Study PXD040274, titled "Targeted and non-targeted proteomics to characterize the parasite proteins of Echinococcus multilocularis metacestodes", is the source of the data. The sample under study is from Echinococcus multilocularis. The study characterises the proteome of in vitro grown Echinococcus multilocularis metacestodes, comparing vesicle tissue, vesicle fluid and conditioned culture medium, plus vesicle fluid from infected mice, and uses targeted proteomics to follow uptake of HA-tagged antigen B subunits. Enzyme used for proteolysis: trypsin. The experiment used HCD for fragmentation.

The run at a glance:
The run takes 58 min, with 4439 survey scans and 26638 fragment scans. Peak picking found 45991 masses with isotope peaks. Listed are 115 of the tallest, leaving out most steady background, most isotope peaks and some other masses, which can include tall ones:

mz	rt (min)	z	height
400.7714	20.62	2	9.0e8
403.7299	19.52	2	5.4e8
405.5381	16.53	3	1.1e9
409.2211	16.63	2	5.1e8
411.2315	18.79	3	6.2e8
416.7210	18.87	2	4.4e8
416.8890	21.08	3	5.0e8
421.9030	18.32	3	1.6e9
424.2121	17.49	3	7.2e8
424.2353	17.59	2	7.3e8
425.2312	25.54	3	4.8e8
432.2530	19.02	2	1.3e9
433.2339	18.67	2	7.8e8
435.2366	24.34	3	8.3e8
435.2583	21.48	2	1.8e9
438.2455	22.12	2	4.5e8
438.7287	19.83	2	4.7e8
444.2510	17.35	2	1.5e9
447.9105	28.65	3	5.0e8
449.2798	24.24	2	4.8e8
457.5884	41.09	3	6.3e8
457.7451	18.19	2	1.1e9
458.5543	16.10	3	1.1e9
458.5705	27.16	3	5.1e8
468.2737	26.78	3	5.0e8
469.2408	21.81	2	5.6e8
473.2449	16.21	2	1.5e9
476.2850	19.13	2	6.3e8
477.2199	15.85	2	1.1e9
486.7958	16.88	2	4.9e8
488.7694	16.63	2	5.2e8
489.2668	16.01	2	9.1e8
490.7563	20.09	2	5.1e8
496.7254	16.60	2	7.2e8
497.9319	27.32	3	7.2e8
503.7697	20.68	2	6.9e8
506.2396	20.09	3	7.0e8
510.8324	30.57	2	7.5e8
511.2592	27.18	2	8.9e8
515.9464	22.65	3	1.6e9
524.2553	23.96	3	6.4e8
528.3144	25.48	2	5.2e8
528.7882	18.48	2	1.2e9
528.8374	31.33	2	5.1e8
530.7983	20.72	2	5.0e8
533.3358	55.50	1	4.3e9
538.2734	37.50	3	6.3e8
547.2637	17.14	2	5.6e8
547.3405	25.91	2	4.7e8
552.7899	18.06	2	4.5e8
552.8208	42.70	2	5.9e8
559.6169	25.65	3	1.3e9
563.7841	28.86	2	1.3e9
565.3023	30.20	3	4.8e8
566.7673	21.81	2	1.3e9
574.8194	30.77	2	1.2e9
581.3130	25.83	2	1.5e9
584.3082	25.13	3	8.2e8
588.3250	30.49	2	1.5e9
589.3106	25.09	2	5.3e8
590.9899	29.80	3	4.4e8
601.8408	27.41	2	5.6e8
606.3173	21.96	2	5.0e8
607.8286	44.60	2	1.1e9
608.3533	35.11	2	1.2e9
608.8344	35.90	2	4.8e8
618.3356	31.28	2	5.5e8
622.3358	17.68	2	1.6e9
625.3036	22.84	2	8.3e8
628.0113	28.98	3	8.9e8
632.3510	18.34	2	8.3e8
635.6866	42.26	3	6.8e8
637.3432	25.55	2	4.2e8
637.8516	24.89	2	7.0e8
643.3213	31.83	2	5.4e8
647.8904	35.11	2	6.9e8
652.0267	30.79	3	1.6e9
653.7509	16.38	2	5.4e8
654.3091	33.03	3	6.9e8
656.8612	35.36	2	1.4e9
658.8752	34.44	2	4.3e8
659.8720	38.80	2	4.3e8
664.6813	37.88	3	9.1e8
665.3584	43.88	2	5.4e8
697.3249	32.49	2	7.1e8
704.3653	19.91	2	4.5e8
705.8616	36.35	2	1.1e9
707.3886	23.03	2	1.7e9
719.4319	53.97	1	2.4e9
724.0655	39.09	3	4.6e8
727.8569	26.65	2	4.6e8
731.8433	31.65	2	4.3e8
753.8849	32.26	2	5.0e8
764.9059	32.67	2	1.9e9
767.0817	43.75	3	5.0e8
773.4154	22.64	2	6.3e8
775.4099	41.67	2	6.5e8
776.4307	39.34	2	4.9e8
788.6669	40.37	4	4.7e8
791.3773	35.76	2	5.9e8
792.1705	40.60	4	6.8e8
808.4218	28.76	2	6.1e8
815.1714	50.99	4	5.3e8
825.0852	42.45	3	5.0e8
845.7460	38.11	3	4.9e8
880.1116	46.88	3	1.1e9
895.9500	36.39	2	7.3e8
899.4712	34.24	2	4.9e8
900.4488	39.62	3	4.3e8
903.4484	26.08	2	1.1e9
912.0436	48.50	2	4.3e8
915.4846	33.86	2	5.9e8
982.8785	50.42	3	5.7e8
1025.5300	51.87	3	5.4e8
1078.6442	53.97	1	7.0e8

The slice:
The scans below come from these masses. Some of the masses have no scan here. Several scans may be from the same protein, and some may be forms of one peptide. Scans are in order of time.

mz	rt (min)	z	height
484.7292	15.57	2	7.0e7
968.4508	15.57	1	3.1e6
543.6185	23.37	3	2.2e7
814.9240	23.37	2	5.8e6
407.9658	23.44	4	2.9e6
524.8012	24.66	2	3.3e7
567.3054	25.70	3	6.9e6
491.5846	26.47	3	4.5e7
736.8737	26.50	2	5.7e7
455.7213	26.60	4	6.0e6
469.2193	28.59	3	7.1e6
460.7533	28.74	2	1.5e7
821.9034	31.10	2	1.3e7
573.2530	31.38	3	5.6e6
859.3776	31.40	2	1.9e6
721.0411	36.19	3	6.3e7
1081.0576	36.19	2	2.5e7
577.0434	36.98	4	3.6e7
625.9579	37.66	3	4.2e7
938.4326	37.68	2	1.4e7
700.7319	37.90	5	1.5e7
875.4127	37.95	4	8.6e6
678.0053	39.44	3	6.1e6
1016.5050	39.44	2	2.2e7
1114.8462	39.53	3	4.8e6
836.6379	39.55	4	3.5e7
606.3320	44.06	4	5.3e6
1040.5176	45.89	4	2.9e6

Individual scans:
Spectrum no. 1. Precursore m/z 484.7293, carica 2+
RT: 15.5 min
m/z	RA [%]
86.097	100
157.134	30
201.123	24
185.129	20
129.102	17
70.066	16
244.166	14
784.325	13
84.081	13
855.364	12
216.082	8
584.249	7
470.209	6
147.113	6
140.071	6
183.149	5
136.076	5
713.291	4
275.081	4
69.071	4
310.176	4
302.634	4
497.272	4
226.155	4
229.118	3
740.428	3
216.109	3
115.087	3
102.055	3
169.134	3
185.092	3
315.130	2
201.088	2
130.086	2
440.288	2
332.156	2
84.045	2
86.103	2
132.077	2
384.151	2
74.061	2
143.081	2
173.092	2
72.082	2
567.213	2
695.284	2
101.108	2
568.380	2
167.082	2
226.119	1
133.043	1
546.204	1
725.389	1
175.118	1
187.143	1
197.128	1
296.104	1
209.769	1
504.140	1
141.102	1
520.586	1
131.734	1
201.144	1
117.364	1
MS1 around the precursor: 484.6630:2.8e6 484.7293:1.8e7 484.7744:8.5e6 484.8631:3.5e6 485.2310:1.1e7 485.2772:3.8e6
Top candidate: IAAENC[+57.0215]YK, firm
Labelled peaks: {"Imm-L/I": 86.097, "a2": 157.134, "b2": 185.129, "y1-H2O": 129.102, "y6": 784.325, "Imm-K-NH3": 84.081, "y7": 855.364, "y4": 584.249, "y3": 470.209, "y1": 147.113, "Imm-Y": 136.076, "y5": 713.291, "NC[+57.0215] internal": 275.081, "y2": 310.176, "AA-CO internal": 115.087, "Imm-E": 102.055, "AEN internal": 315.130, "AE internal": 201.088, "y1-NH3": 130.086, "Imm-E-H2O": 84.045, "y6-NH3++": 384.151, "AA internal": 143.081, "AE-CO internal": 173.092, "y5-H2O": 695.284, "Imm-K": 101.108, "Imm-C(cam)": 133.043}

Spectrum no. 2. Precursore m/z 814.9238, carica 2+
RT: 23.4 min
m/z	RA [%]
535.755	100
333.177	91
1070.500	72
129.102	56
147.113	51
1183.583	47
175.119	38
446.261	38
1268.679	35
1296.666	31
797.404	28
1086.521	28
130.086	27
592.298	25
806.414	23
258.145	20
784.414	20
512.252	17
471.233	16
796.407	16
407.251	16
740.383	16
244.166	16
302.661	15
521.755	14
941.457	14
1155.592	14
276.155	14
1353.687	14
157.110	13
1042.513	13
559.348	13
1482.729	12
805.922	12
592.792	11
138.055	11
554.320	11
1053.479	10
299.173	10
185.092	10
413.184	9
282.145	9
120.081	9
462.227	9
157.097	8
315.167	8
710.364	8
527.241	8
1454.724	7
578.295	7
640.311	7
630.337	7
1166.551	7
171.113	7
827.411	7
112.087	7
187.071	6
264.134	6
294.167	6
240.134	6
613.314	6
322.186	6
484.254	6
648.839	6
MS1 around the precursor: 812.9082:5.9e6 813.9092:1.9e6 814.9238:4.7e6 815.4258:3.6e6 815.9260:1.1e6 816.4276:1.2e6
Top candidate: RHIFGESNELIGEK, firm
Labelled peaks: {"b9++": 535.755, "y3": 333.177, "b9": 1070.500, "y1-H2O": 129.102, "y1": 147.113, "b10": 1183.583, "y4": 446.261, "a11": 1268.679, "b11": 1296.666, "y1-NH3": 130.086, "b10++": 592.298, "prec-NH3++": 806.414, "y2-H2O": 258.145, "y7-H2O": 784.414, "b8++": 471.233, "b3": 407.251, "b6": 740.383, "b8": 941.457, "a10": 1155.592, "y2": 276.155, "b12": 1353.687, "a9": 1042.513, "y5": 559.348, "b13": 1482.729, "prec-H2O++": 805.922, "b4": 554.320, "b9-NH3": 1053.479, "Imm-F": 120.081, "b8-H2O++": 462.227, "y3-H2O": 315.167, "b9-NH3++": 527.241, "y13-H2O": 1454.724, "b10-NH3": 1166.551, "IG internal": 171.113, "b7": 827.411, "Imm-R-NH3": 112.087, "GE internal": 187.071, "b2": 294.167, "b11++": 648.839}

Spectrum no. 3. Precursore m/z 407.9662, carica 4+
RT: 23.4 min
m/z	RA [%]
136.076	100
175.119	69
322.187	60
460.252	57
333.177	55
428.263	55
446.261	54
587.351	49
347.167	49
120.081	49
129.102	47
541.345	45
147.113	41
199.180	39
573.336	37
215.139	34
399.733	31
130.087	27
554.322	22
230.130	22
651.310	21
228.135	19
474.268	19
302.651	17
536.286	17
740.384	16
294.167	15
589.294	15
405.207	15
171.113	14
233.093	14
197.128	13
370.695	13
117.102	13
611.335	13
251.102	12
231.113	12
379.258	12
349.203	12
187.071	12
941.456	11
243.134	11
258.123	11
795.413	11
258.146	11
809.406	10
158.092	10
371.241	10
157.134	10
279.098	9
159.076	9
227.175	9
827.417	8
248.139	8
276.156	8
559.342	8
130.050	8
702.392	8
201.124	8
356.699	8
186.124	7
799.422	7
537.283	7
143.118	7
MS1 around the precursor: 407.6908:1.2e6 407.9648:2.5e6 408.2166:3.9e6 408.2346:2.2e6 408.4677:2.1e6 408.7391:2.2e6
The same neutral mass as scan 2, in a different charge state and at about the same time. Shared peaks include scan 2's b6, b7, b8, y1, y2, y3, y4 and y5.
Top candidate: RHIFGESNELIGEK, firm
Labelled peaks: {"y3": 333.177, "y4": 446.261, "Imm-F": 120.081, "y1-H2O": 129.102, "y1": 147.113, "y1-NH3": 130.087, "b4": 554.322, "b6": 740.384, "b2": 294.167, "b7-H2O++": 405.207, "b6++": 370.695, "b5": 611.335, "a3": 379.258, "b8": 941.456, "y2-H2O": 258.146, "b7-H2O": 809.406, "b7": 827.417, "y2": 276.156, "y5": 559.342, "a7": 799.422}

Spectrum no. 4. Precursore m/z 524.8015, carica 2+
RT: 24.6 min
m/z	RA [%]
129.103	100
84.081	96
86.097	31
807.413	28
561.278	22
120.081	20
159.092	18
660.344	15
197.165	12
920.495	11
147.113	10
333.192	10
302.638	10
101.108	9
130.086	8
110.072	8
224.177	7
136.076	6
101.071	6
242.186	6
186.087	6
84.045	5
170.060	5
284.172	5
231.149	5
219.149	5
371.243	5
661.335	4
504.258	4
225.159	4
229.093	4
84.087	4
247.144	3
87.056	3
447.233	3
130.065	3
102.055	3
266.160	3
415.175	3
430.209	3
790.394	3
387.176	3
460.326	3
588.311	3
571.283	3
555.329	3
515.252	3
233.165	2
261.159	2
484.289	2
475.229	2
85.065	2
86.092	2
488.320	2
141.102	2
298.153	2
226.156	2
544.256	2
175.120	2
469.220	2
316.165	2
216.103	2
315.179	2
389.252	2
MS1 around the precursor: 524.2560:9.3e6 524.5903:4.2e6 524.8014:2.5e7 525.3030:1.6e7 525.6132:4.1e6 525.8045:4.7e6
Top candidate: KLFVGGNWK, firm
Labelled peaks: {"y1-H2O": 129.103, "Imm-K-NH3": 84.081, "Imm-L/I": 86.097, "y7": 807.413, "y5": 561.278, "Imm-F": 120.081, "Imm-W": 159.092, "y6": 660.344, "y8": 920.495, "y1": 147.113, "y2": 333.192, "a1": 101.108, "y1-NH3": 130.086, "b2-H2O": 224.177, "b2": 242.186, "b3-H2O": 371.243, "y4": 504.258, "b2-NH3": 225.159, "GGN internal": 229.093, "Imm-N": 87.056, "y3": 447.233, "GGNW internal": 415.175, "y3-NH3": 430.209, "y7-NH3": 790.394, "a4": 460.326, "b4": 488.320, "y5-NH3": 544.256, "y2-NH3": 316.165, "y2-H2O": 315.179, "b3": 389.252}

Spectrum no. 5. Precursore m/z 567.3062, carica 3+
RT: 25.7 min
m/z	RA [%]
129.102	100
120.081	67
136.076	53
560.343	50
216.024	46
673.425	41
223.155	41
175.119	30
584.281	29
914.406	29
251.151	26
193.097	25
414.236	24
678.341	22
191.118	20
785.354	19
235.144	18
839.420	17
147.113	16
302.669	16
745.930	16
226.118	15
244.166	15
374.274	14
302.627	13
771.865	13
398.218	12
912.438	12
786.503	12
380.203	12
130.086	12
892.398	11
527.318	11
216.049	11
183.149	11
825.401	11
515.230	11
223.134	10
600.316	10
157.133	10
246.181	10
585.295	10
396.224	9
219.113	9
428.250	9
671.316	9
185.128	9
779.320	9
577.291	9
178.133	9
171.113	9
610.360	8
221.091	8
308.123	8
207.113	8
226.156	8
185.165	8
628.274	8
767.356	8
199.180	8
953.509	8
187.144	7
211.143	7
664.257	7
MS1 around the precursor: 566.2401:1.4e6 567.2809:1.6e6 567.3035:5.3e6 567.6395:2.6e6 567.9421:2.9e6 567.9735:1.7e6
Top candidate: HIFGESNELIGEKVK, firm
Labelled peaks: {"y1-H2O": 129.102, "Imm-F": 120.081, "y5": 560.343, "y6": 673.425, "a2": 223.155, "b5": 584.281, "b8": 914.406, "b2": 251.151, "GEKV internal": 414.236, "b7": 785.354, "y1": 147.113, "y3": 374.274, "b3": 398.218, "y7": 786.503, "b3-H2O": 380.203, "y1-NH3": 130.086, "y2": 246.181, "IGEK internal": 428.250, "b6": 671.316, "b7-H2O": 767.356}

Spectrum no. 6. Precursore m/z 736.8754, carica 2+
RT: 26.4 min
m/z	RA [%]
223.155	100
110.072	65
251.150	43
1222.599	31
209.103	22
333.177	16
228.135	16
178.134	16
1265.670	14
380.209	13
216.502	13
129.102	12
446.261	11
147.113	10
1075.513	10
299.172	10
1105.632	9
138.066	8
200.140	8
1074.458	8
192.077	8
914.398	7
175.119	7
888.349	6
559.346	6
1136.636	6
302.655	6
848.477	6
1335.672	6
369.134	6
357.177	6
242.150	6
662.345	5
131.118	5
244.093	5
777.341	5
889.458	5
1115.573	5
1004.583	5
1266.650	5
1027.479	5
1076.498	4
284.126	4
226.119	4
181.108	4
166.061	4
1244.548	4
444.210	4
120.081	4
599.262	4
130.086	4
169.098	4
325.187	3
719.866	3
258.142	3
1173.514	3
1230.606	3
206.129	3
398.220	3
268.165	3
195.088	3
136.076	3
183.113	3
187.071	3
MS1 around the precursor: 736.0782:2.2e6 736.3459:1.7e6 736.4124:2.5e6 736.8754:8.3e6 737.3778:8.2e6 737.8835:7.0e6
Against scan 2, the neutral mass is about 156.10 Da lighter. The peaks in common include scan 2's y1, y3, y4 and y5. Moved by the same mass: that scan's b3 to 251.150 (b2 here), b4 to 398.220 (b3 here), b9 to 914.398 (b8 here), b10 to 1027.479 (b9 here).
Top candidate: HIFGESNELIGEK, firm
Labelled peaks: {"a2": 223.155, "Imm-H": 110.072, "b2": 251.150, "y11": 1222.599, "y3": 333.177, "b3-H2O": 380.209, "y1-H2O": 129.102, "y4": 446.261, "y1": 147.113, "y10": 1075.513, "b8": 914.398, "y5": 559.346, "y12": 1335.672, "NEL internal": 357.177, "NE internal": 244.093, "y8": 889.458, "b9": 1027.479, "SNEL internal": 444.210, "Imm-F": 120.081, "y1-NH3": 130.086, "y2-H2O": 258.142, "b3": 398.220, "GE internal": 187.071}

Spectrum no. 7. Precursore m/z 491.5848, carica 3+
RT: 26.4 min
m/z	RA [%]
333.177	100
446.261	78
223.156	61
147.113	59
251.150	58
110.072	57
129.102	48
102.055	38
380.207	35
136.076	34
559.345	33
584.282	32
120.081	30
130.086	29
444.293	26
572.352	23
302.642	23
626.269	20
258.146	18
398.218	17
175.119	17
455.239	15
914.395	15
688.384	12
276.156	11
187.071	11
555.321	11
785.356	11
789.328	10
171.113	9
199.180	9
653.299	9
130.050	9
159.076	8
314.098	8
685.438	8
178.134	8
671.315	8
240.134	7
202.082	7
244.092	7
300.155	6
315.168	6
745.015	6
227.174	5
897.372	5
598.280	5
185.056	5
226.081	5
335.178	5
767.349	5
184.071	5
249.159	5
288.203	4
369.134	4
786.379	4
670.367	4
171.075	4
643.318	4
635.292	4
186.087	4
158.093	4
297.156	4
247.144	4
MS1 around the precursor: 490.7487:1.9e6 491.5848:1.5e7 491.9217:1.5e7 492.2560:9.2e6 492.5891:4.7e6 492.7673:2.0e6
The same neutral mass as scan 6, at another charge and at about the same time. Shared peaks include that scan's b2, b3, b8, y1, y3, y4 and y5.
Top candidate: HIFGESNELIGEK, firm
Labelled peaks: {"y3": 333.177, "y4": 446.261, "a2": 223.156, "y1": 147.113, "b2": 251.150, "Imm-H": 110.072, "y1-H2O": 129.102, "Imm-E": 102.055, "b3-H2O": 380.207, "y5": 559.345, "b5": 584.282, "Imm-F": 120.081, "y1-NH3": 130.086, "y2-H2O": 258.146, "b3": 398.218, "b4": 455.239, "b8": 914.395, "y6": 688.384, "y2": 276.156, "GE internal": 187.071, "b7": 785.356, "IG internal": 171.113, "LI-CO internal": 199.180, "b6-H2O": 653.299, "GE-CO internal": 159.076, "b6": 671.315, "SN internal": 202.082, "NE internal": 244.092, "IGE internal": 300.155, "y3-H2O": 315.168, "LI internal": 227.174, "b8-NH3": 897.372, "NE-H2O internal": 226.081, "b7-H2O": 767.349, "SN-H2O internal": 184.071, "a6": 643.318}

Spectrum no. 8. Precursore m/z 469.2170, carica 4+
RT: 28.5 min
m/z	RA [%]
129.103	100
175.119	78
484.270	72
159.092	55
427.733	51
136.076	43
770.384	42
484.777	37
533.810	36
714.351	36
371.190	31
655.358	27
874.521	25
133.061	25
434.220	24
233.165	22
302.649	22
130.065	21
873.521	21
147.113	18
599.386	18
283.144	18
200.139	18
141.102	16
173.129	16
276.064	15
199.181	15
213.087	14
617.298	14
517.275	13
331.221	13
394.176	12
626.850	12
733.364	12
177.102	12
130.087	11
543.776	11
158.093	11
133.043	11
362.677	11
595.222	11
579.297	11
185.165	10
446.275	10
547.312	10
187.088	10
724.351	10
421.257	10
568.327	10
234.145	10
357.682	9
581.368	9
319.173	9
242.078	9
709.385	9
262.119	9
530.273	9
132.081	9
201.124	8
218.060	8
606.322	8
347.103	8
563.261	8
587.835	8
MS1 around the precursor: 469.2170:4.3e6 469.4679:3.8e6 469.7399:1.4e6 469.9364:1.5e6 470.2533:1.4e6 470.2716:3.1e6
Top candidate: DC[+57.0215]GC[+57.0215]EWVILGHSERR, firm
Labelled peaks: {"y1": 175.119, "y8++": 484.270, "Imm-W": 159.092, "y7++": 427.733, "y9++": 533.810, "y6++": 371.190, "b2": 276.064, "y2": 331.221, "y10++": 626.850, "y1-NH3": 158.093, "Imm-C(cam)": 133.043, "y6-NH3++": 362.677, "y6-NH3": 724.351, "ILGH internal": 421.257, "y4-NH3": 530.273, "GC[+57.0215]E internal": 347.103}

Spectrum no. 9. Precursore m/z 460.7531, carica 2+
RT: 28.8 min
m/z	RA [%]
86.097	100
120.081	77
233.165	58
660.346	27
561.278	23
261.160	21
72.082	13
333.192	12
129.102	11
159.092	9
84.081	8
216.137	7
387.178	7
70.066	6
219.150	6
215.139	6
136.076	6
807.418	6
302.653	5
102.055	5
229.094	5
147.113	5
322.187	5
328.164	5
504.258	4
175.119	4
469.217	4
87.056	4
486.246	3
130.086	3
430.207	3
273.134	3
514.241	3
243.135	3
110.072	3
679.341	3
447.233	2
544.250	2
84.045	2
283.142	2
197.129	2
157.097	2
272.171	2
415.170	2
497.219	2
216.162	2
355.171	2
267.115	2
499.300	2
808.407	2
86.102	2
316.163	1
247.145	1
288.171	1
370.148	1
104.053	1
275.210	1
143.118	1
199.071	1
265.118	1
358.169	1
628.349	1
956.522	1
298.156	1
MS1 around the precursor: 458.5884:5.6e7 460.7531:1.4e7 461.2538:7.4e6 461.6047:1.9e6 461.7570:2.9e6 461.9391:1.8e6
Against scan 4, this peptide measures about 128.10 Da lighter. Recurring here: that scan's y1, y2, y3, y4, y5, y6 and y7. Shifted by that mass: scan 4's b3 to 261.160 (b2 here).
Top candidate: LFVGGNWK, firm
Labelled peaks: {"Imm-L/I": 86.097, "Imm-F": 120.081, "a2": 233.165, "y6": 660.346, "y5": 561.278, "b2": 261.160, "Imm-V": 72.082, "y2": 333.192, "y1-H2O": 129.102, "Imm-W": 159.092, "Imm-K-NH3": 84.081, "FV-CO internal": 219.150, "y7": 807.418, "GGN internal": 229.094, "y1": 147.113, "VGGN internal": 328.164, "y4": 504.258, "Imm-N": 87.056, "y4-H2O": 486.246, "y1-NH3": 130.086, "y3-NH3": 430.207, "y3": 447.233, "y5-NH3": 544.250, "VG internal": 157.097, "GGNW internal": 415.170, "y2-NH3": 316.163, "FV internal": 247.145}

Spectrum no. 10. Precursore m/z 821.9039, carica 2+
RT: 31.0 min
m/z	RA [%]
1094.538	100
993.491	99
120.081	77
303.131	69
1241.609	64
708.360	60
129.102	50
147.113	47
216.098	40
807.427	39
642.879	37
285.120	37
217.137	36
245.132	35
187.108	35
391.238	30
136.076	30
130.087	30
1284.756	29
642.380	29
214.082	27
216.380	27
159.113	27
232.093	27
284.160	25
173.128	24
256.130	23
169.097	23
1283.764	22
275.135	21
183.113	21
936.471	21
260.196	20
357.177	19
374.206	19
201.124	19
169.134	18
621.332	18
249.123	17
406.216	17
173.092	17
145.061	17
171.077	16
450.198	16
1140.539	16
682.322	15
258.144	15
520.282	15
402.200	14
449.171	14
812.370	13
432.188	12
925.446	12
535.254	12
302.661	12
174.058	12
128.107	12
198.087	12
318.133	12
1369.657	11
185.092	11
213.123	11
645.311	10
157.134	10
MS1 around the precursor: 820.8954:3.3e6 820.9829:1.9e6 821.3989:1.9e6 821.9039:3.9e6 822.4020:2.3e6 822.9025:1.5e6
Top candidate: VSSGAFTGEVSTEMIK, firm
Labelled peaks: {"y10": 1094.538, "y9": 993.491, "Imm-F": 120.081, "SSGA internal": 303.131, "y11": 1241.609, "y6": 708.360, "y1-H2O": 129.102, "y1": 147.113, "SGA internal": 216.098, "y7": 807.427, "MI-CO internal": 217.137, "MI internal": 245.132, "b2": 187.108, "y3": 391.238, "y1-NH3": 130.087, "SSG-H2O internal": 214.082, "a2": 159.113, "SSG internal": 232.093, "b3-H2O": 256.130, "b2-H2O": 169.097, "y8": 936.471, "y2": 260.196, "a5": 374.206, "y5": 621.332, "FT internal": 249.123, "SG internal": 145.061, "y4": 520.282, "b5": 402.200, "STEM internal": 449.171, "SGA-H2O internal": 198.087, "y13": 1369.657}

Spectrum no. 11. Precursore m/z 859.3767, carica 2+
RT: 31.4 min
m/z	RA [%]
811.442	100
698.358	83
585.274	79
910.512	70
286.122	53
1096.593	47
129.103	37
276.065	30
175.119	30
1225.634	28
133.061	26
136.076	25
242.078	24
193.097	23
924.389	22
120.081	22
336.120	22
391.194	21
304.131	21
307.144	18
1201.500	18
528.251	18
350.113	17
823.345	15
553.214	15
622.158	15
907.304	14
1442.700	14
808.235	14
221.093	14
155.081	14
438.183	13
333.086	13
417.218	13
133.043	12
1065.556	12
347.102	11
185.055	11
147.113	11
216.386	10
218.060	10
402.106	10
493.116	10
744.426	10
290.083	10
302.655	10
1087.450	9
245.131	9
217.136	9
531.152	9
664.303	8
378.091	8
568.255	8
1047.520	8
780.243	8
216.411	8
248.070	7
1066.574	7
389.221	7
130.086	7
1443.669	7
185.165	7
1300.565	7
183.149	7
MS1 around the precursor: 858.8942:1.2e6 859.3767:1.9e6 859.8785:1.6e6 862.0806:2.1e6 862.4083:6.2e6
Top candidate: DC[+57.0215]GC[+57.0215]EWVILGHSER, firm
Labelled peaks: {"y7": 811.442, "y6": 698.358, "y5": 585.274, "y8": 910.512, "y9": 1096.593, "b2": 276.065, "y1": 175.119, "y10": 1225.634, "y3": 391.194, "y4": 528.251, "b5": 622.158, "b7": 907.304, "b6": 808.235, "b3": 333.086, "Imm-C(cam)": 133.043, "GC[+57.0215]E internal": 347.102, "C[+57.0215]G internal": 218.060, "b4": 493.116, "C[+57.0215]E internal": 290.083, "C[+57.0215]GC[+57.0215] internal": 378.091, "a6": 780.243, "a2": 248.070}

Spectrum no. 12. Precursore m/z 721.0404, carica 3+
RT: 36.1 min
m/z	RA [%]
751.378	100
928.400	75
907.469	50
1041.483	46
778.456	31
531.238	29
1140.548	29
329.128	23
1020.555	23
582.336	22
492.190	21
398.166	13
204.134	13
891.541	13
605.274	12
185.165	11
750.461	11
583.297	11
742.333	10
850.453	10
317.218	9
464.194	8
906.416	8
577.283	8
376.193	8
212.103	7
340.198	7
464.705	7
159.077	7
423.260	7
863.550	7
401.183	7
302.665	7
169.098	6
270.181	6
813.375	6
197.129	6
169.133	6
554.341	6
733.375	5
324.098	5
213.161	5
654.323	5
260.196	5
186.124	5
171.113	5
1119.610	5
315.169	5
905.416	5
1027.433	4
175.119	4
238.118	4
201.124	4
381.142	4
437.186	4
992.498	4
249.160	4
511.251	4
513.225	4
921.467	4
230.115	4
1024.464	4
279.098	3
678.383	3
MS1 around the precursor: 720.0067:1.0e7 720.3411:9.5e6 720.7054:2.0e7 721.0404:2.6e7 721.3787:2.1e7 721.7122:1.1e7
Top candidate: KADTDPNADIVIGVPAC[+57.0215]YLK via the M+1 peak, firm
Labelled peaks: {"y6": 751.378, "b9": 928.400, "y8": 907.469, "b10": 1041.483, "b5": 531.238, "b11": 1140.548, "PAC[+57.0215] internal": 329.128, "y9": 1020.555, "PAC[+57.0215]Y internal": 492.190, "DPNA internal": 398.166, "PAC[+57.0215]YL internal": 605.274, "IV-CO internal": 185.165, "y4": 583.297, "b7": 742.333, "y7": 850.453, "y6++": 376.193, "PN internal": 212.103, "b9++": 464.705, "y3": 423.260, "PA internal": 169.098, "VIG internal": 270.181, "b8": 813.375, "VP internal": 197.129, "VP-CO internal": 169.133, "C[+57.0215]Y internal": 324.098, "IV internal": 213.161, "y5": 654.323, "y2": 260.196, "IG internal": 171.113, "y10": 1119.610, "b3": 315.169, "C[+57.0215]YL internal": 437.186, "PNADI internal": 511.251, "b5-H2O": 513.225, "b10-NH3": 1024.464}

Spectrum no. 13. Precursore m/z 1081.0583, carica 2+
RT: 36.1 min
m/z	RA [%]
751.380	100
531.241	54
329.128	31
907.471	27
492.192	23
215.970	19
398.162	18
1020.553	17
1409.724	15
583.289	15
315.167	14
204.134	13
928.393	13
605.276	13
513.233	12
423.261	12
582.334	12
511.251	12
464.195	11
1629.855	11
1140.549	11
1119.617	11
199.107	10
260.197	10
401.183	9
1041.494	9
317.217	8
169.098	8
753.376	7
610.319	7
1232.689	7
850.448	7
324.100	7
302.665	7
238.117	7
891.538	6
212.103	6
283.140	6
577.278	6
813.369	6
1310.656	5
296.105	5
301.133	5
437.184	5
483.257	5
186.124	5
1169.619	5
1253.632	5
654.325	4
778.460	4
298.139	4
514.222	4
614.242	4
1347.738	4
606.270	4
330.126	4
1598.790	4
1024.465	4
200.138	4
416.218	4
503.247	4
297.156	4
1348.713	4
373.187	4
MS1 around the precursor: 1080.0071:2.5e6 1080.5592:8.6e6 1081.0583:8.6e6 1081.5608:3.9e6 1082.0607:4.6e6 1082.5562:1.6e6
Top candidate: KADTDPNADIVIGVPAC[+57.0215]YLK via the M+1 peak, firm
Labelled peaks: {"y6": 751.380, "b5": 531.241, "PAC[+57.0215] internal": 329.128, "y8": 907.471, "PAC[+57.0215]Y internal": 492.192, "y9": 1020.553, "b14": 1409.724, "y4": 583.289, "b3": 315.167, "b9": 928.393, "PAC[+57.0215]YL internal": 605.276, "b5-H2O": 513.233, "y3": 423.261, "PNADI internal": 511.251, "y15": 1629.855, "b11": 1140.549, "y10": 1119.617, "y2": 260.197, "b10": 1041.494, "PA internal": 169.098, "PNADIV internal": 610.319, "y11": 1232.689, "y7": 850.448, "C[+57.0215]Y internal": 324.100, "PN internal": 212.103, "PNA internal": 283.140, "b8": 813.369, "b13": 1310.656, "C[+57.0215]Y-CO internal": 296.105, "C[+57.0215]YL internal": 437.184, "b12": 1253.632, "y5": 654.325, "b3-NH3": 298.139, "b5-NH3": 514.222, "y12": 1347.738, "b10-NH3": 1024.465, "b2": 200.138, "b4": 416.218, "a5": 503.247, "b3-H2O": 297.156}

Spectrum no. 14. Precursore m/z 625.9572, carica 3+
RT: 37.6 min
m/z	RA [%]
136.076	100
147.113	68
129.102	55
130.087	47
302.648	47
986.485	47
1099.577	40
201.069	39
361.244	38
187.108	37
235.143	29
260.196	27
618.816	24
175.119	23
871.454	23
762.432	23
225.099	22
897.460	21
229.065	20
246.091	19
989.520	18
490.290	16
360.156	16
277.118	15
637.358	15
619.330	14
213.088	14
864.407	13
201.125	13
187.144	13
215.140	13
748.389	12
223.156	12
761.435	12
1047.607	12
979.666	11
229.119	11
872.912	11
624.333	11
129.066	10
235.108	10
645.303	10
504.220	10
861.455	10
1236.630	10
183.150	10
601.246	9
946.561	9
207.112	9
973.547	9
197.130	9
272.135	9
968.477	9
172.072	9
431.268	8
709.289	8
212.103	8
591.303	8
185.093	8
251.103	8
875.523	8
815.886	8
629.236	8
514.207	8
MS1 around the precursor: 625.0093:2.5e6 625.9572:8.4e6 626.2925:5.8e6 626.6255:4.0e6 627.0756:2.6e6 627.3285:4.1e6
Top candidate: MNGSYSHIDSFFETLK, firm
Labelled peaks: {"Imm-Y": 136.076, "y1": 147.113, "y1-H2O": 129.102, "y1-NH3": 130.087, "y8": 986.485, "y9": 1099.577, "y3": 361.244, "y2": 260.196, "y10++": 618.816, "y7": 871.454, "SH internal": 225.099, "b2-NH3": 229.065, "b2": 246.091, "y4": 490.290, "FE internal": 277.118, "y5": 637.358, "y15-NH3++": 864.407, "ID-CO internal": 201.125, "TL-CO internal": 187.144, "TL internal": 215.140, "ID internal": 229.119, "y15++": 872.912, "SF internal": 235.108, "y10": 1236.630, "SF-CO internal": 207.112, "TL-H2O internal": 197.130, "y8-H2O": 968.477, "NG internal": 172.072, "SY internal": 251.103, "y14++": 815.886}

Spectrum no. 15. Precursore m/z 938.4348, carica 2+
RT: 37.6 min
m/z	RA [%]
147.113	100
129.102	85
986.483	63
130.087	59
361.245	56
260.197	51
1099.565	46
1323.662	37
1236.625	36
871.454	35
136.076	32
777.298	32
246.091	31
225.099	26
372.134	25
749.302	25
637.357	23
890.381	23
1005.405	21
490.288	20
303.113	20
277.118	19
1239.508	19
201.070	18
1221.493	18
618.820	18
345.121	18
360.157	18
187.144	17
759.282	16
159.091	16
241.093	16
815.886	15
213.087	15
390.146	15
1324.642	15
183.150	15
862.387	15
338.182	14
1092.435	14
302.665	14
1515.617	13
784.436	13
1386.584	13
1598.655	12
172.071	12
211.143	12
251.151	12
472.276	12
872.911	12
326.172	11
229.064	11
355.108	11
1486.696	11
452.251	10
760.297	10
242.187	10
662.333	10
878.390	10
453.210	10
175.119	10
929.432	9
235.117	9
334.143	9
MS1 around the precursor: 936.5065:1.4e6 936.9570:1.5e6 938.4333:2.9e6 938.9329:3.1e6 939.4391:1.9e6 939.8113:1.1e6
Same neutral mass as scan 14, at another charge and at about the same time. The peaks in common include scan 14's y5, y7, y8, y9, y10, y10++, y14++ and y15++.
Top candidate: MNGSYSHIDSFFETLK, firm
Labelled peaks: {"y1": 147.113, "y1-H2O": 129.102, "y8": 986.483, "y1-NH3": 130.087, "y3": 361.245, "y2": 260.197, "y9": 1099.565, "y11": 1323.662, "y10": 1236.625, "y7": 871.454, "Imm-Y": 136.076, "b7": 777.298, "b2": 246.091, "SH internal": 225.099, "b4-H2O": 372.134, "b13-H2O++": 749.302, "y5": 637.357, "b8": 890.381, "b9": 1005.405, "y4": 490.288, "b3": 303.113, "FE internal": 277.118, "b11": 1239.508, "b11-H2O": 1221.493, "y10++": 618.820, "b7-H2O": 759.282, "y14++": 815.886, "b4": 390.146, "a8": 862.387, "SHI internal": 338.182, "b10": 1092.435, "b13": 1515.617, "b12": 1386.584, "b14-H2O": 1598.655, "NG internal": 172.071, "HI internal": 251.151, "y4-H2O": 472.276, "y15++": 872.911, "b2-NH3": 229.064, "y2-H2O": 242.187, "y11++": 662.333, "SHID internal": 453.210, "prec-H2O++": 929.432}

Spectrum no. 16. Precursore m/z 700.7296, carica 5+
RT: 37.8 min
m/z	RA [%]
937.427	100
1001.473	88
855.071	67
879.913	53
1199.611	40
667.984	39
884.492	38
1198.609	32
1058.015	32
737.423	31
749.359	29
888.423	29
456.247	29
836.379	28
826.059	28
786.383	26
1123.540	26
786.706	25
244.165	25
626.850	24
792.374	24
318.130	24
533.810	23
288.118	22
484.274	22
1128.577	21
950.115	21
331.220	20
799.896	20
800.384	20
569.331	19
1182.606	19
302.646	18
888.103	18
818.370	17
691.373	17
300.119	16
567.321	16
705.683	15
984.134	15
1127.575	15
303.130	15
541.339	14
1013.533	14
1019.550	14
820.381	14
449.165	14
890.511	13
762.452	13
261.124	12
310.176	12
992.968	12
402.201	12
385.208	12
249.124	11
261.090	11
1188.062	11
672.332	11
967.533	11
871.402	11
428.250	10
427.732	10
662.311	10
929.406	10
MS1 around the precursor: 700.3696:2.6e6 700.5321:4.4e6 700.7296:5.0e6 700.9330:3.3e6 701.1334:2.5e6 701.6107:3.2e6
Top candidate: VSSGAFTGEVSTEMIKDC[+57.0215]GC[+57.0215]EWVILGHSERR via the M+2 peak, firm
Labelled peaks: {"y15++": 937.427, "y16++": 1001.473, "y21+++": 855.071, "y14++": 879.913, "y16+++": 667.984, "y17++": 1058.015, "y18+++": 749.359, "b9": 836.379, "y20+++": 826.059, "b12": 1123.540, "y10++": 626.850, "y19+++": 792.374, "STE internal": 318.130, "y9++": 533.810, "TGE internal": 288.118, "y8++": 484.274, "y24+++": 950.115, "y2": 331.220, "y13++": 799.896, "y22+++": 888.103, "b9-H2O": 818.370, "y11++": 691.373, "STE-H2O internal": 300.119, "y17+++": 705.683, "SSGA internal": 303.130, "y16-NH3++": 992.968, "b5": 402.201, "FT internal": 249.124, "EM internal": 261.090, "y19++": 1188.062, "y8": 967.533, "y14-NH3++": 871.402, "y7++": 427.732}

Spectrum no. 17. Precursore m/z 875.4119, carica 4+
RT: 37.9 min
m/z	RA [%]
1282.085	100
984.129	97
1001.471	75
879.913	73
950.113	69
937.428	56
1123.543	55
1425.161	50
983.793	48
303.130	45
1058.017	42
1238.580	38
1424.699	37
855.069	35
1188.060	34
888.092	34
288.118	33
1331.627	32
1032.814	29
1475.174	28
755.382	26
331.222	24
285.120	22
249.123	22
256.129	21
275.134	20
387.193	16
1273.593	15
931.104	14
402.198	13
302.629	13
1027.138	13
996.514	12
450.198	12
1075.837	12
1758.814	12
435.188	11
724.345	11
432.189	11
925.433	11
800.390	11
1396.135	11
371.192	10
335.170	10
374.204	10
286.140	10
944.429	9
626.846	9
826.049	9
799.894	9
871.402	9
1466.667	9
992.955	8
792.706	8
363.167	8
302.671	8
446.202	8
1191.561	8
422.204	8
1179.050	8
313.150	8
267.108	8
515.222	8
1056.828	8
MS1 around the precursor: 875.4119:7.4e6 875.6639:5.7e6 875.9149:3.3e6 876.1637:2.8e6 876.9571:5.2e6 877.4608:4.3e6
Top candidate: VSSGAFTGEVSTEMIKDC[+57.0215]GC[+57.0215]EWVILGHSERR via the M+1 peak, firm
Labelled peaks: {"y21++": 1282.085, "y25+++ isotope": 984.129, "y16++": 1001.471, "y14++": 879.913, "y24+++": 950.113, "y15++": 937.428, "b12": 1123.543, "y25+++": 983.793, "SSGA internal": 303.130, "y17++": 1058.017, "y20++": 1238.580, "y21+++": 855.069, "y19++": 1188.060, "y22+++": 888.092, "TGE internal": 288.118, "y22++": 1331.627, "y26+++": 1032.814, "y25++": 1475.174, "y2": 331.222, "FT internal": 249.123, "b3-H2O": 256.129, "y21-NH3++": 1273.593, "y23+++": 931.104, "b5": 402.198, "y14": 1758.814, "FTGE internal": 435.188, "y6-NH3": 724.345, "y13++ isotope": 800.390, "y23++": 1396.135, "y6++": 371.192, "a5": 374.204, "GEV internal": 286.140, "y10++": 626.846, "y20+++": 826.049, "y13++": 799.894, "y14-NH3++": 871.402, "y25-NH3++": 1466.667, "y16-NH3++": 992.955, "SGAF internal": 363.167, "y19-H2O++": 1179.050, "b4-H2O": 313.150}

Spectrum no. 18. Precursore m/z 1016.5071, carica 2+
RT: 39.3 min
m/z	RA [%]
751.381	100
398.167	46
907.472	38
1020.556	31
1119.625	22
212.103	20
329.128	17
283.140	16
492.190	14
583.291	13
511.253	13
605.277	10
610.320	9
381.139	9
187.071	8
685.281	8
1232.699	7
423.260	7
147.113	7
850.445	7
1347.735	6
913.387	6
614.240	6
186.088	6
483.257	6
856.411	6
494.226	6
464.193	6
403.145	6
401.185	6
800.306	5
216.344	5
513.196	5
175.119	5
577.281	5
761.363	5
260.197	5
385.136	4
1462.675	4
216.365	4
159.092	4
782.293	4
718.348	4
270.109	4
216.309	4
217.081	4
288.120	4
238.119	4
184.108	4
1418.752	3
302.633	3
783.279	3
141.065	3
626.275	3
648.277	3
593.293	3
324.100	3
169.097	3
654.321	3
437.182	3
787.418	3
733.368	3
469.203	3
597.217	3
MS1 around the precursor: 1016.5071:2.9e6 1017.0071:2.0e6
Top candidate: ADTDPNADIVIGVPAC[+57.0215]YLK, firm
Labelled peaks: {"y6": 751.381, "DPNA internal": 398.167, "y8": 907.472, "y9": 1020.556, "y10": 1119.625, "PN internal": 212.103, "PAC[+57.0215] internal": 329.128, "PNA internal": 283.140, "PAC[+57.0215]Y internal": 492.190, "y4": 583.291, "PNADI internal": 511.253, "PAC[+57.0215]YL internal": 605.277, "PNADIV internal": 610.320, "b2": 187.071, "b7": 685.281, "y11": 1232.699, "y3": 423.260, "y1": 147.113, "y7": 850.445, "y12": 1347.735, "b9": 913.387, "b6": 614.240, "NA internal": 186.088, "b4": 403.145, "b8": 800.306, "y2": 260.197, "b4-H2O": 385.136, "b8-H2O": 782.293, "b3-H2O": 270.109, "DT internal": 217.081, "b3": 288.120, "PN-CO internal": 184.108, "b8-NH3": 783.279, "C[+57.0215]Y internal": 324.100, "PA internal": 169.097, "y5": 654.321, "C[+57.0215]YL internal": 437.182, "b6-NH3": 597.217}

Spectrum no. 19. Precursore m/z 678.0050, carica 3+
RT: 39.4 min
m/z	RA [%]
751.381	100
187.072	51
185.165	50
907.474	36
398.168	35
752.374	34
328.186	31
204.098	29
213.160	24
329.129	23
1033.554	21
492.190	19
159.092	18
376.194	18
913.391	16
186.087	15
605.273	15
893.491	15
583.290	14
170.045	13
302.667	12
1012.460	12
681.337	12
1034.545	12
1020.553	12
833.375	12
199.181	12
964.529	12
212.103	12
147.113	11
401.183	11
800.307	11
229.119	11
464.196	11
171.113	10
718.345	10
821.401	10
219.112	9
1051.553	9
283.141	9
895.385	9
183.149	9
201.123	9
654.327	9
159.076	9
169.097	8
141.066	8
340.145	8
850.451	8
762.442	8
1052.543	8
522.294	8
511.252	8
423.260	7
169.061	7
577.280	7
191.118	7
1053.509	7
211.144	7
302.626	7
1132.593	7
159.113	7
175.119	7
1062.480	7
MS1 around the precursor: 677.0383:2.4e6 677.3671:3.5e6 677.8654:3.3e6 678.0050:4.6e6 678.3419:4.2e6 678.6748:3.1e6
The same neutral mass as scan 18, in a different charge state and at about the same time. Recurring here: scan 18's y1, y3, y4, y5, y6, y7, y8 and y9.
Top candidate: ADTDPNADIVIGVPAC[+57.0215]YLK, firm
Labelled peaks: {"y6": 751.381, "b2": 187.072, "y8": 907.474, "DPNA internal": 398.168, "DIV internal": 328.186, "PAC[+57.0215] internal": 329.129, "PAC[+57.0215]Y internal": 492.190, "y6++": 376.194, "b9": 913.391, "PAC[+57.0215]YL internal": 605.273, "y4": 583.290, "b10": 1012.460, "y9": 1020.553, "y1": 147.113, "b8": 800.307, "PNA internal": 283.141, "b9-H2O": 895.385, "y5": 654.327, "a2": 159.076, "y7": 850.451, "PNADI internal": 511.252, "y3": 423.260, "b2-H2O": 169.061}

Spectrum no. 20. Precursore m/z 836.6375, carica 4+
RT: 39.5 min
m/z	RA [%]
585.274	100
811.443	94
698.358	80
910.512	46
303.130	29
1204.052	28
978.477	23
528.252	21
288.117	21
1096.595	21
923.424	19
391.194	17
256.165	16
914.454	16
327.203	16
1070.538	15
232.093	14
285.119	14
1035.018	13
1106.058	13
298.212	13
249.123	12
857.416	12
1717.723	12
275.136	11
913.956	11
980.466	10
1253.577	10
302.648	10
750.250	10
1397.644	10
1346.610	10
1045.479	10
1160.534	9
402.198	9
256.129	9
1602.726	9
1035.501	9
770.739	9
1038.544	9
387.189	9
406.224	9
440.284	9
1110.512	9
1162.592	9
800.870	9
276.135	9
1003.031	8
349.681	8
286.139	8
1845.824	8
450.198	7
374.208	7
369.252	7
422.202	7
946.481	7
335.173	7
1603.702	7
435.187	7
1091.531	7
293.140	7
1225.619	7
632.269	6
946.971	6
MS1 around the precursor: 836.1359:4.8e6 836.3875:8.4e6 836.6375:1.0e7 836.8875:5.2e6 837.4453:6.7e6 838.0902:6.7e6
Top candidate: VSSGAFTGEVSTEMIKDC[+57.0215]GC[+57.0215]EWVILGHSER via the M+2 peak, firm
Labelled peaks: {"y5": 585.274, "y7": 811.443, "y6": 698.358, "y8": 910.512, "SSGA internal": 303.130, "y20++": 1204.052, "y4": 528.252, "TGE internal": 288.117, "y9": 1096.595, "y15++": 923.424, "y3": 391.194, "SSG internal": 232.093, "FT internal": 249.123, "y14": 1717.723, "y21++": 1253.577, "y23++": 1346.610, "y17++": 1045.479, "y19++": 1160.534, "b5": 402.198, "b3-H2O": 256.129, "y13": 1602.726, "TGEV internal": 387.189, "y7++": 406.224, "GAF internal": 276.135, "y6++": 349.681, "GEV internal": 286.139, "y15": 1845.824, "FTGE internal": 435.187, "y5++": 293.140, "y10": 1225.619}

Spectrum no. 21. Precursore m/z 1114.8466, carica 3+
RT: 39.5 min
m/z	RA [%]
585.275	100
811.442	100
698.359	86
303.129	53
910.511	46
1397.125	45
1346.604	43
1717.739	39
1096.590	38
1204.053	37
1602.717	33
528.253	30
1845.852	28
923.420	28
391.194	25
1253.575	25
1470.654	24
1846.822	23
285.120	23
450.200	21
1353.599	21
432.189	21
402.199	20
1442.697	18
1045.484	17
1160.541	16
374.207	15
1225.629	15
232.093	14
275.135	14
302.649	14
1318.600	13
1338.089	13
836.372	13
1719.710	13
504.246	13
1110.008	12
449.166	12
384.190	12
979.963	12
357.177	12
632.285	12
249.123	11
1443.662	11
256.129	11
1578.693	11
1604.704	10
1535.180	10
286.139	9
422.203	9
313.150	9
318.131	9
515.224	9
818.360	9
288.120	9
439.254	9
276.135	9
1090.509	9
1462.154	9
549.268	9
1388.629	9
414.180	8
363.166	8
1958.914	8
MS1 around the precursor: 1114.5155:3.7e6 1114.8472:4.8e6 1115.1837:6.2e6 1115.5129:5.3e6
Top candidate: VSSGAFTGEVSTEMIKDC[+57.0215]GC[+57.0215]EWVILGHSER via the M+1 peak, firm
Labelled peaks: {"y5": 585.275, "y7": 811.442, "y6": 698.359, "SSGA internal": 303.129, "y8": 910.511, "y24++": 1397.125, "y23++": 1346.604, "y14": 1717.739, "y9": 1096.590, "y20++": 1204.053, "y13": 1602.717, "y4": 528.253, "y15": 1845.852, "y15++": 923.420, "y3": 391.194, "y21++": 1253.575, "y25++": 1470.654, "b5": 402.199, "y12": 1442.697, "y17++": 1045.484, "y19++": 1160.541, "y10": 1225.629, "SSG internal": 232.093, "y23-NH3++": 1338.089, "b9": 836.372, "y18++": 1110.008, "b5-H2O": 384.190, "y16++": 979.963, "FT internal": 249.123, "b3-H2O": 256.129, "GEV internal": 286.139, "b4-H2O": 313.150, "STE internal": 318.131, "b9-H2O": 818.360, "TGE internal": 288.120, "GAF internal": 276.135, "y25-NH3++": 1462.154, "b6": 549.268, "y24-NH3++": 1388.629, "SGAF internal": 363.166, "y16": 1958.914}

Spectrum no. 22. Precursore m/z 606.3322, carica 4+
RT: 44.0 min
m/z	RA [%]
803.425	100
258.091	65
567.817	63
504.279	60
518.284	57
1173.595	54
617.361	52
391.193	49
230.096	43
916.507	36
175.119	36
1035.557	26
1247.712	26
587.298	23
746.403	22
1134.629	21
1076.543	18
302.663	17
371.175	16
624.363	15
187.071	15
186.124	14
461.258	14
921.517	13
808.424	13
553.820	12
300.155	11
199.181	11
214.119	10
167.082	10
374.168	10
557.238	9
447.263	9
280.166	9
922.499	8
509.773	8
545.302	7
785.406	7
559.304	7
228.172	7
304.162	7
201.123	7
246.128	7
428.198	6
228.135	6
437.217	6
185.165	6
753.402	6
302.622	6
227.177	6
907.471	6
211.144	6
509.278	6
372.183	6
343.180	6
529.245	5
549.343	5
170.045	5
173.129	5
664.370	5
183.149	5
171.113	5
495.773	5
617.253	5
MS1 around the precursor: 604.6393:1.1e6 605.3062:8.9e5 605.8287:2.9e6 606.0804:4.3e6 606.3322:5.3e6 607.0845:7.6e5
Top candidate: VKHALDSGLNVIPC[+57.0215]IGELLSER via the M+2 peak, firm
Labelled peaks: {"y7": 803.425, "PC[+57.0215] internal": 258.091, "b11++": 567.817, "y4": 504.279, "b10++": 518.284, "y10": 1173.595, "y5": 617.361, "y3": 391.193, "PC[+57.0215]-CO internal": 230.096, "y8": 916.507, "y1": 175.119, "b10": 1035.557, "b12": 1247.712, "y10++": 587.298, "y6": 746.403, "b11": 1134.629, "y9": 1076.543, "IPC[+57.0215] internal": 371.175, "b12++": 624.363, "GE internal": 187.071, "NV-CO internal": 186.124, "b9++": 461.258, "b9": 921.517, "b8": 808.424, "ALD internal": 300.155, "LL-CO internal": 199.181, "NV internal": 214.119, "y3-NH3": 374.168, "PC[+57.0215]IGE internal": 557.238, "b10-NH3++": 509.773, "y7-H2O": 785.406, "b11-NH3++": 559.304, "b2": 228.172, "y2": 304.162, "LS internal": 201.123, "PC[+57.0215]IG internal": 428.198, "LN internal": 228.135, "HALD internal": 437.217, "LL internal": 227.177, "b2-NH3": 211.144, "b10-H2O++": 509.278, "b5": 549.343, "LS-CO internal": 173.129, "b6": 664.370, "GL internal": 171.113}

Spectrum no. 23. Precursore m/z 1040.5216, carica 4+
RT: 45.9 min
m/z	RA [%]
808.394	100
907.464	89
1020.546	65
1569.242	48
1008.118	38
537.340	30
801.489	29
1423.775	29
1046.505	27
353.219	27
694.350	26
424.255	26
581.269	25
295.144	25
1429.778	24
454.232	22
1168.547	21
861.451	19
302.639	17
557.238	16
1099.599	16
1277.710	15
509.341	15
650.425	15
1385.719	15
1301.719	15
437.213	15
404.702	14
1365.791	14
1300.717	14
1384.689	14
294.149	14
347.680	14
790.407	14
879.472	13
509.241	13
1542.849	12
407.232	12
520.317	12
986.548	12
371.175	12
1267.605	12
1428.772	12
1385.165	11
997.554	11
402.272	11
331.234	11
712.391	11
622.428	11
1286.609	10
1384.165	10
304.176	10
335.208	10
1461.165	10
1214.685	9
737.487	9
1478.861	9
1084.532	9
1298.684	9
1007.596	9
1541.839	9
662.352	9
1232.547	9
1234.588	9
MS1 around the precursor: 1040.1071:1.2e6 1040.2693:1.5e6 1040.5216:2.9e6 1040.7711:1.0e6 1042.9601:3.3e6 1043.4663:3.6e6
Top candidate: HALDSGLNVIPC[+57.0215]IGELLSEREAGKTNDVC[+57.0215]FAQMEAIAK via the M+2 peak, good
Labelled peaks: {"b8": 808.394, "b9": 907.464, "b10": 1020.546, "y28++": 1569.242, "y28+++": 1046.505, "b7": 694.350, "NVIP internal": 424.255, "b6": 581.269, "b9++": 454.232, "y10": 1168.547, "y8": 861.451, "PC[+57.0215]IGE internal": 557.238, "b11-H2O": 1099.599, "b4": 437.213, "b8++": 404.702, "b7++": 347.680, "y7": 790.407, "a9": 879.472, "IPC[+57.0215] internal": 371.175, "y11": 1267.605, "y4": 402.272, "y3": 331.234, "y25++": 1384.165, "b3-H2O": 304.176, "y6": 662.352, "y22++": 1234.588}

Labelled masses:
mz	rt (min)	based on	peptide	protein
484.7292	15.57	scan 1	IAAENC[+57.0215]YK	Triosephosphate isomerase (A0A068XX27)
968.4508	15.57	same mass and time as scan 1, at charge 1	IAAENC[+57.0215]YK	Triosephosphate isomerase (A0A068XX27)
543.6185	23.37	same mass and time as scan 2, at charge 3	RHIFGESNELIGEK	Triosephosphate isomerase (A0A068XX27)
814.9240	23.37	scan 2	RHIFGESNELIGEK	Triosephosphate isomerase (A0A068XX27)
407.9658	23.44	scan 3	RHIFGESNELIGEK	Triosephosphate isomerase (A0A068XX27)
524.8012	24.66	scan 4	KLFVGGNWK	Triosephosphate isomerase (A0A068XX27)
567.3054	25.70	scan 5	HIFGESNELIGEKVK	Triosephosphate isomerase (A0A068XX27)
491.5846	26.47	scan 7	HIFGESNELIGEK	Triosephosphate isomerase (A0A068XX27)
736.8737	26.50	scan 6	HIFGESNELIGEK	Triosephosphate isomerase (A0A068XX27)
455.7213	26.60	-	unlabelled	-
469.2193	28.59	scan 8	DC[+57.0215]GC[+57.0215]EWVILGHSERR	Triosephosphate isomerase (A0A068XX27)
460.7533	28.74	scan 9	LFVGGNWK	Triosephosphate isomerase (A0A068XX27)
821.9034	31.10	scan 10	VSSGAFTGEVSTEMIK	Triosephosphate isomerase (A0A068XX27)
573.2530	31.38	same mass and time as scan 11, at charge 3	DC[+57.0215]GC[+57.0215]EWVILGHSER	Triosephosphate isomerase (A0A068XX27)
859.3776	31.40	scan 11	DC[+57.0215]GC[+57.0215]EWVILGHSER	Triosephosphate isomerase (A0A068XX27)
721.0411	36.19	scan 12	KADTDPNADIVIGVPAC[+57.0215]YLK via the M+1 peak	Triosephosphate isomerase (A0A068XX27)
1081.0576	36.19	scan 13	KADTDPNADIVIGVPAC[+57.0215]YLK via the M+1 peak	Triosephosphate isomerase (A0A068XX27)
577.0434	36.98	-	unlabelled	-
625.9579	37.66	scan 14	MNGSYSHIDSFFETLK	Triosephosphate isomerase (A0A068XX27)
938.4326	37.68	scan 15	MNGSYSHIDSFFETLK	Triosephosphate isomerase (A0A068XX27)
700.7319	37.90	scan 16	VSSGAFTGEVSTEMIKDC[+57.0215]GC[+57.0215]EWVILGHSERR via the M+2 peak	Triosephosphate isomerase (A0A068XX27)
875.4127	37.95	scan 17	VSSGAFTGEVSTEMIKDC[+57.0215]GC[+57.0215]EWVILGHSERR via the M+1 peak	Triosephosphate isomerase (A0A068XX27)
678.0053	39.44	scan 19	ADTDPNADIVIGVPAC[+57.0215]YLK	Triosephosphate isomerase (A0A068XX27)
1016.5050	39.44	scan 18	ADTDPNADIVIGVPAC[+57.0215]YLK	Triosephosphate isomerase (A0A068XX27)
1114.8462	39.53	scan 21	VSSGAFTGEVSTEMIKDC[+57.0215]GC[+57.0215]EWVILGHSER via the M+1 peak	Triosephosphate isomerase (A0A068XX27)
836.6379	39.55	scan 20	VSSGAFTGEVSTEMIKDC[+57.0215]GC[+57.0215]EWVILGHSER via the M+2 peak	Triosephosphate isomerase (A0A068XX27)
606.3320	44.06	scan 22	VKHALDSGLNVIPC[+57.0215]IGELLSER via the M+2 peak	Triosephosphate isomerase (A0A068XX27)
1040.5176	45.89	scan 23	HALDSGLNVIPC[+57.0215]IGELLSEREAGKTNDVC[+57.0215]FAQMEAIAK via the M+2 peak	Triosephosphate isomerase (A0A068XX27)

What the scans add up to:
- Scans 1, 2, 3, 4, 5, 6, 7, 8, 9, 10, 11, 12, 13, 14, 15, 16, 17, 18, 19, 20, 21, 22 and 23: 16 peptides of Triosephosphate isomerase (EmuJ_000416400, A0A068XX27). These scans cover residues 4-48 and 60-151 of its 250 residues.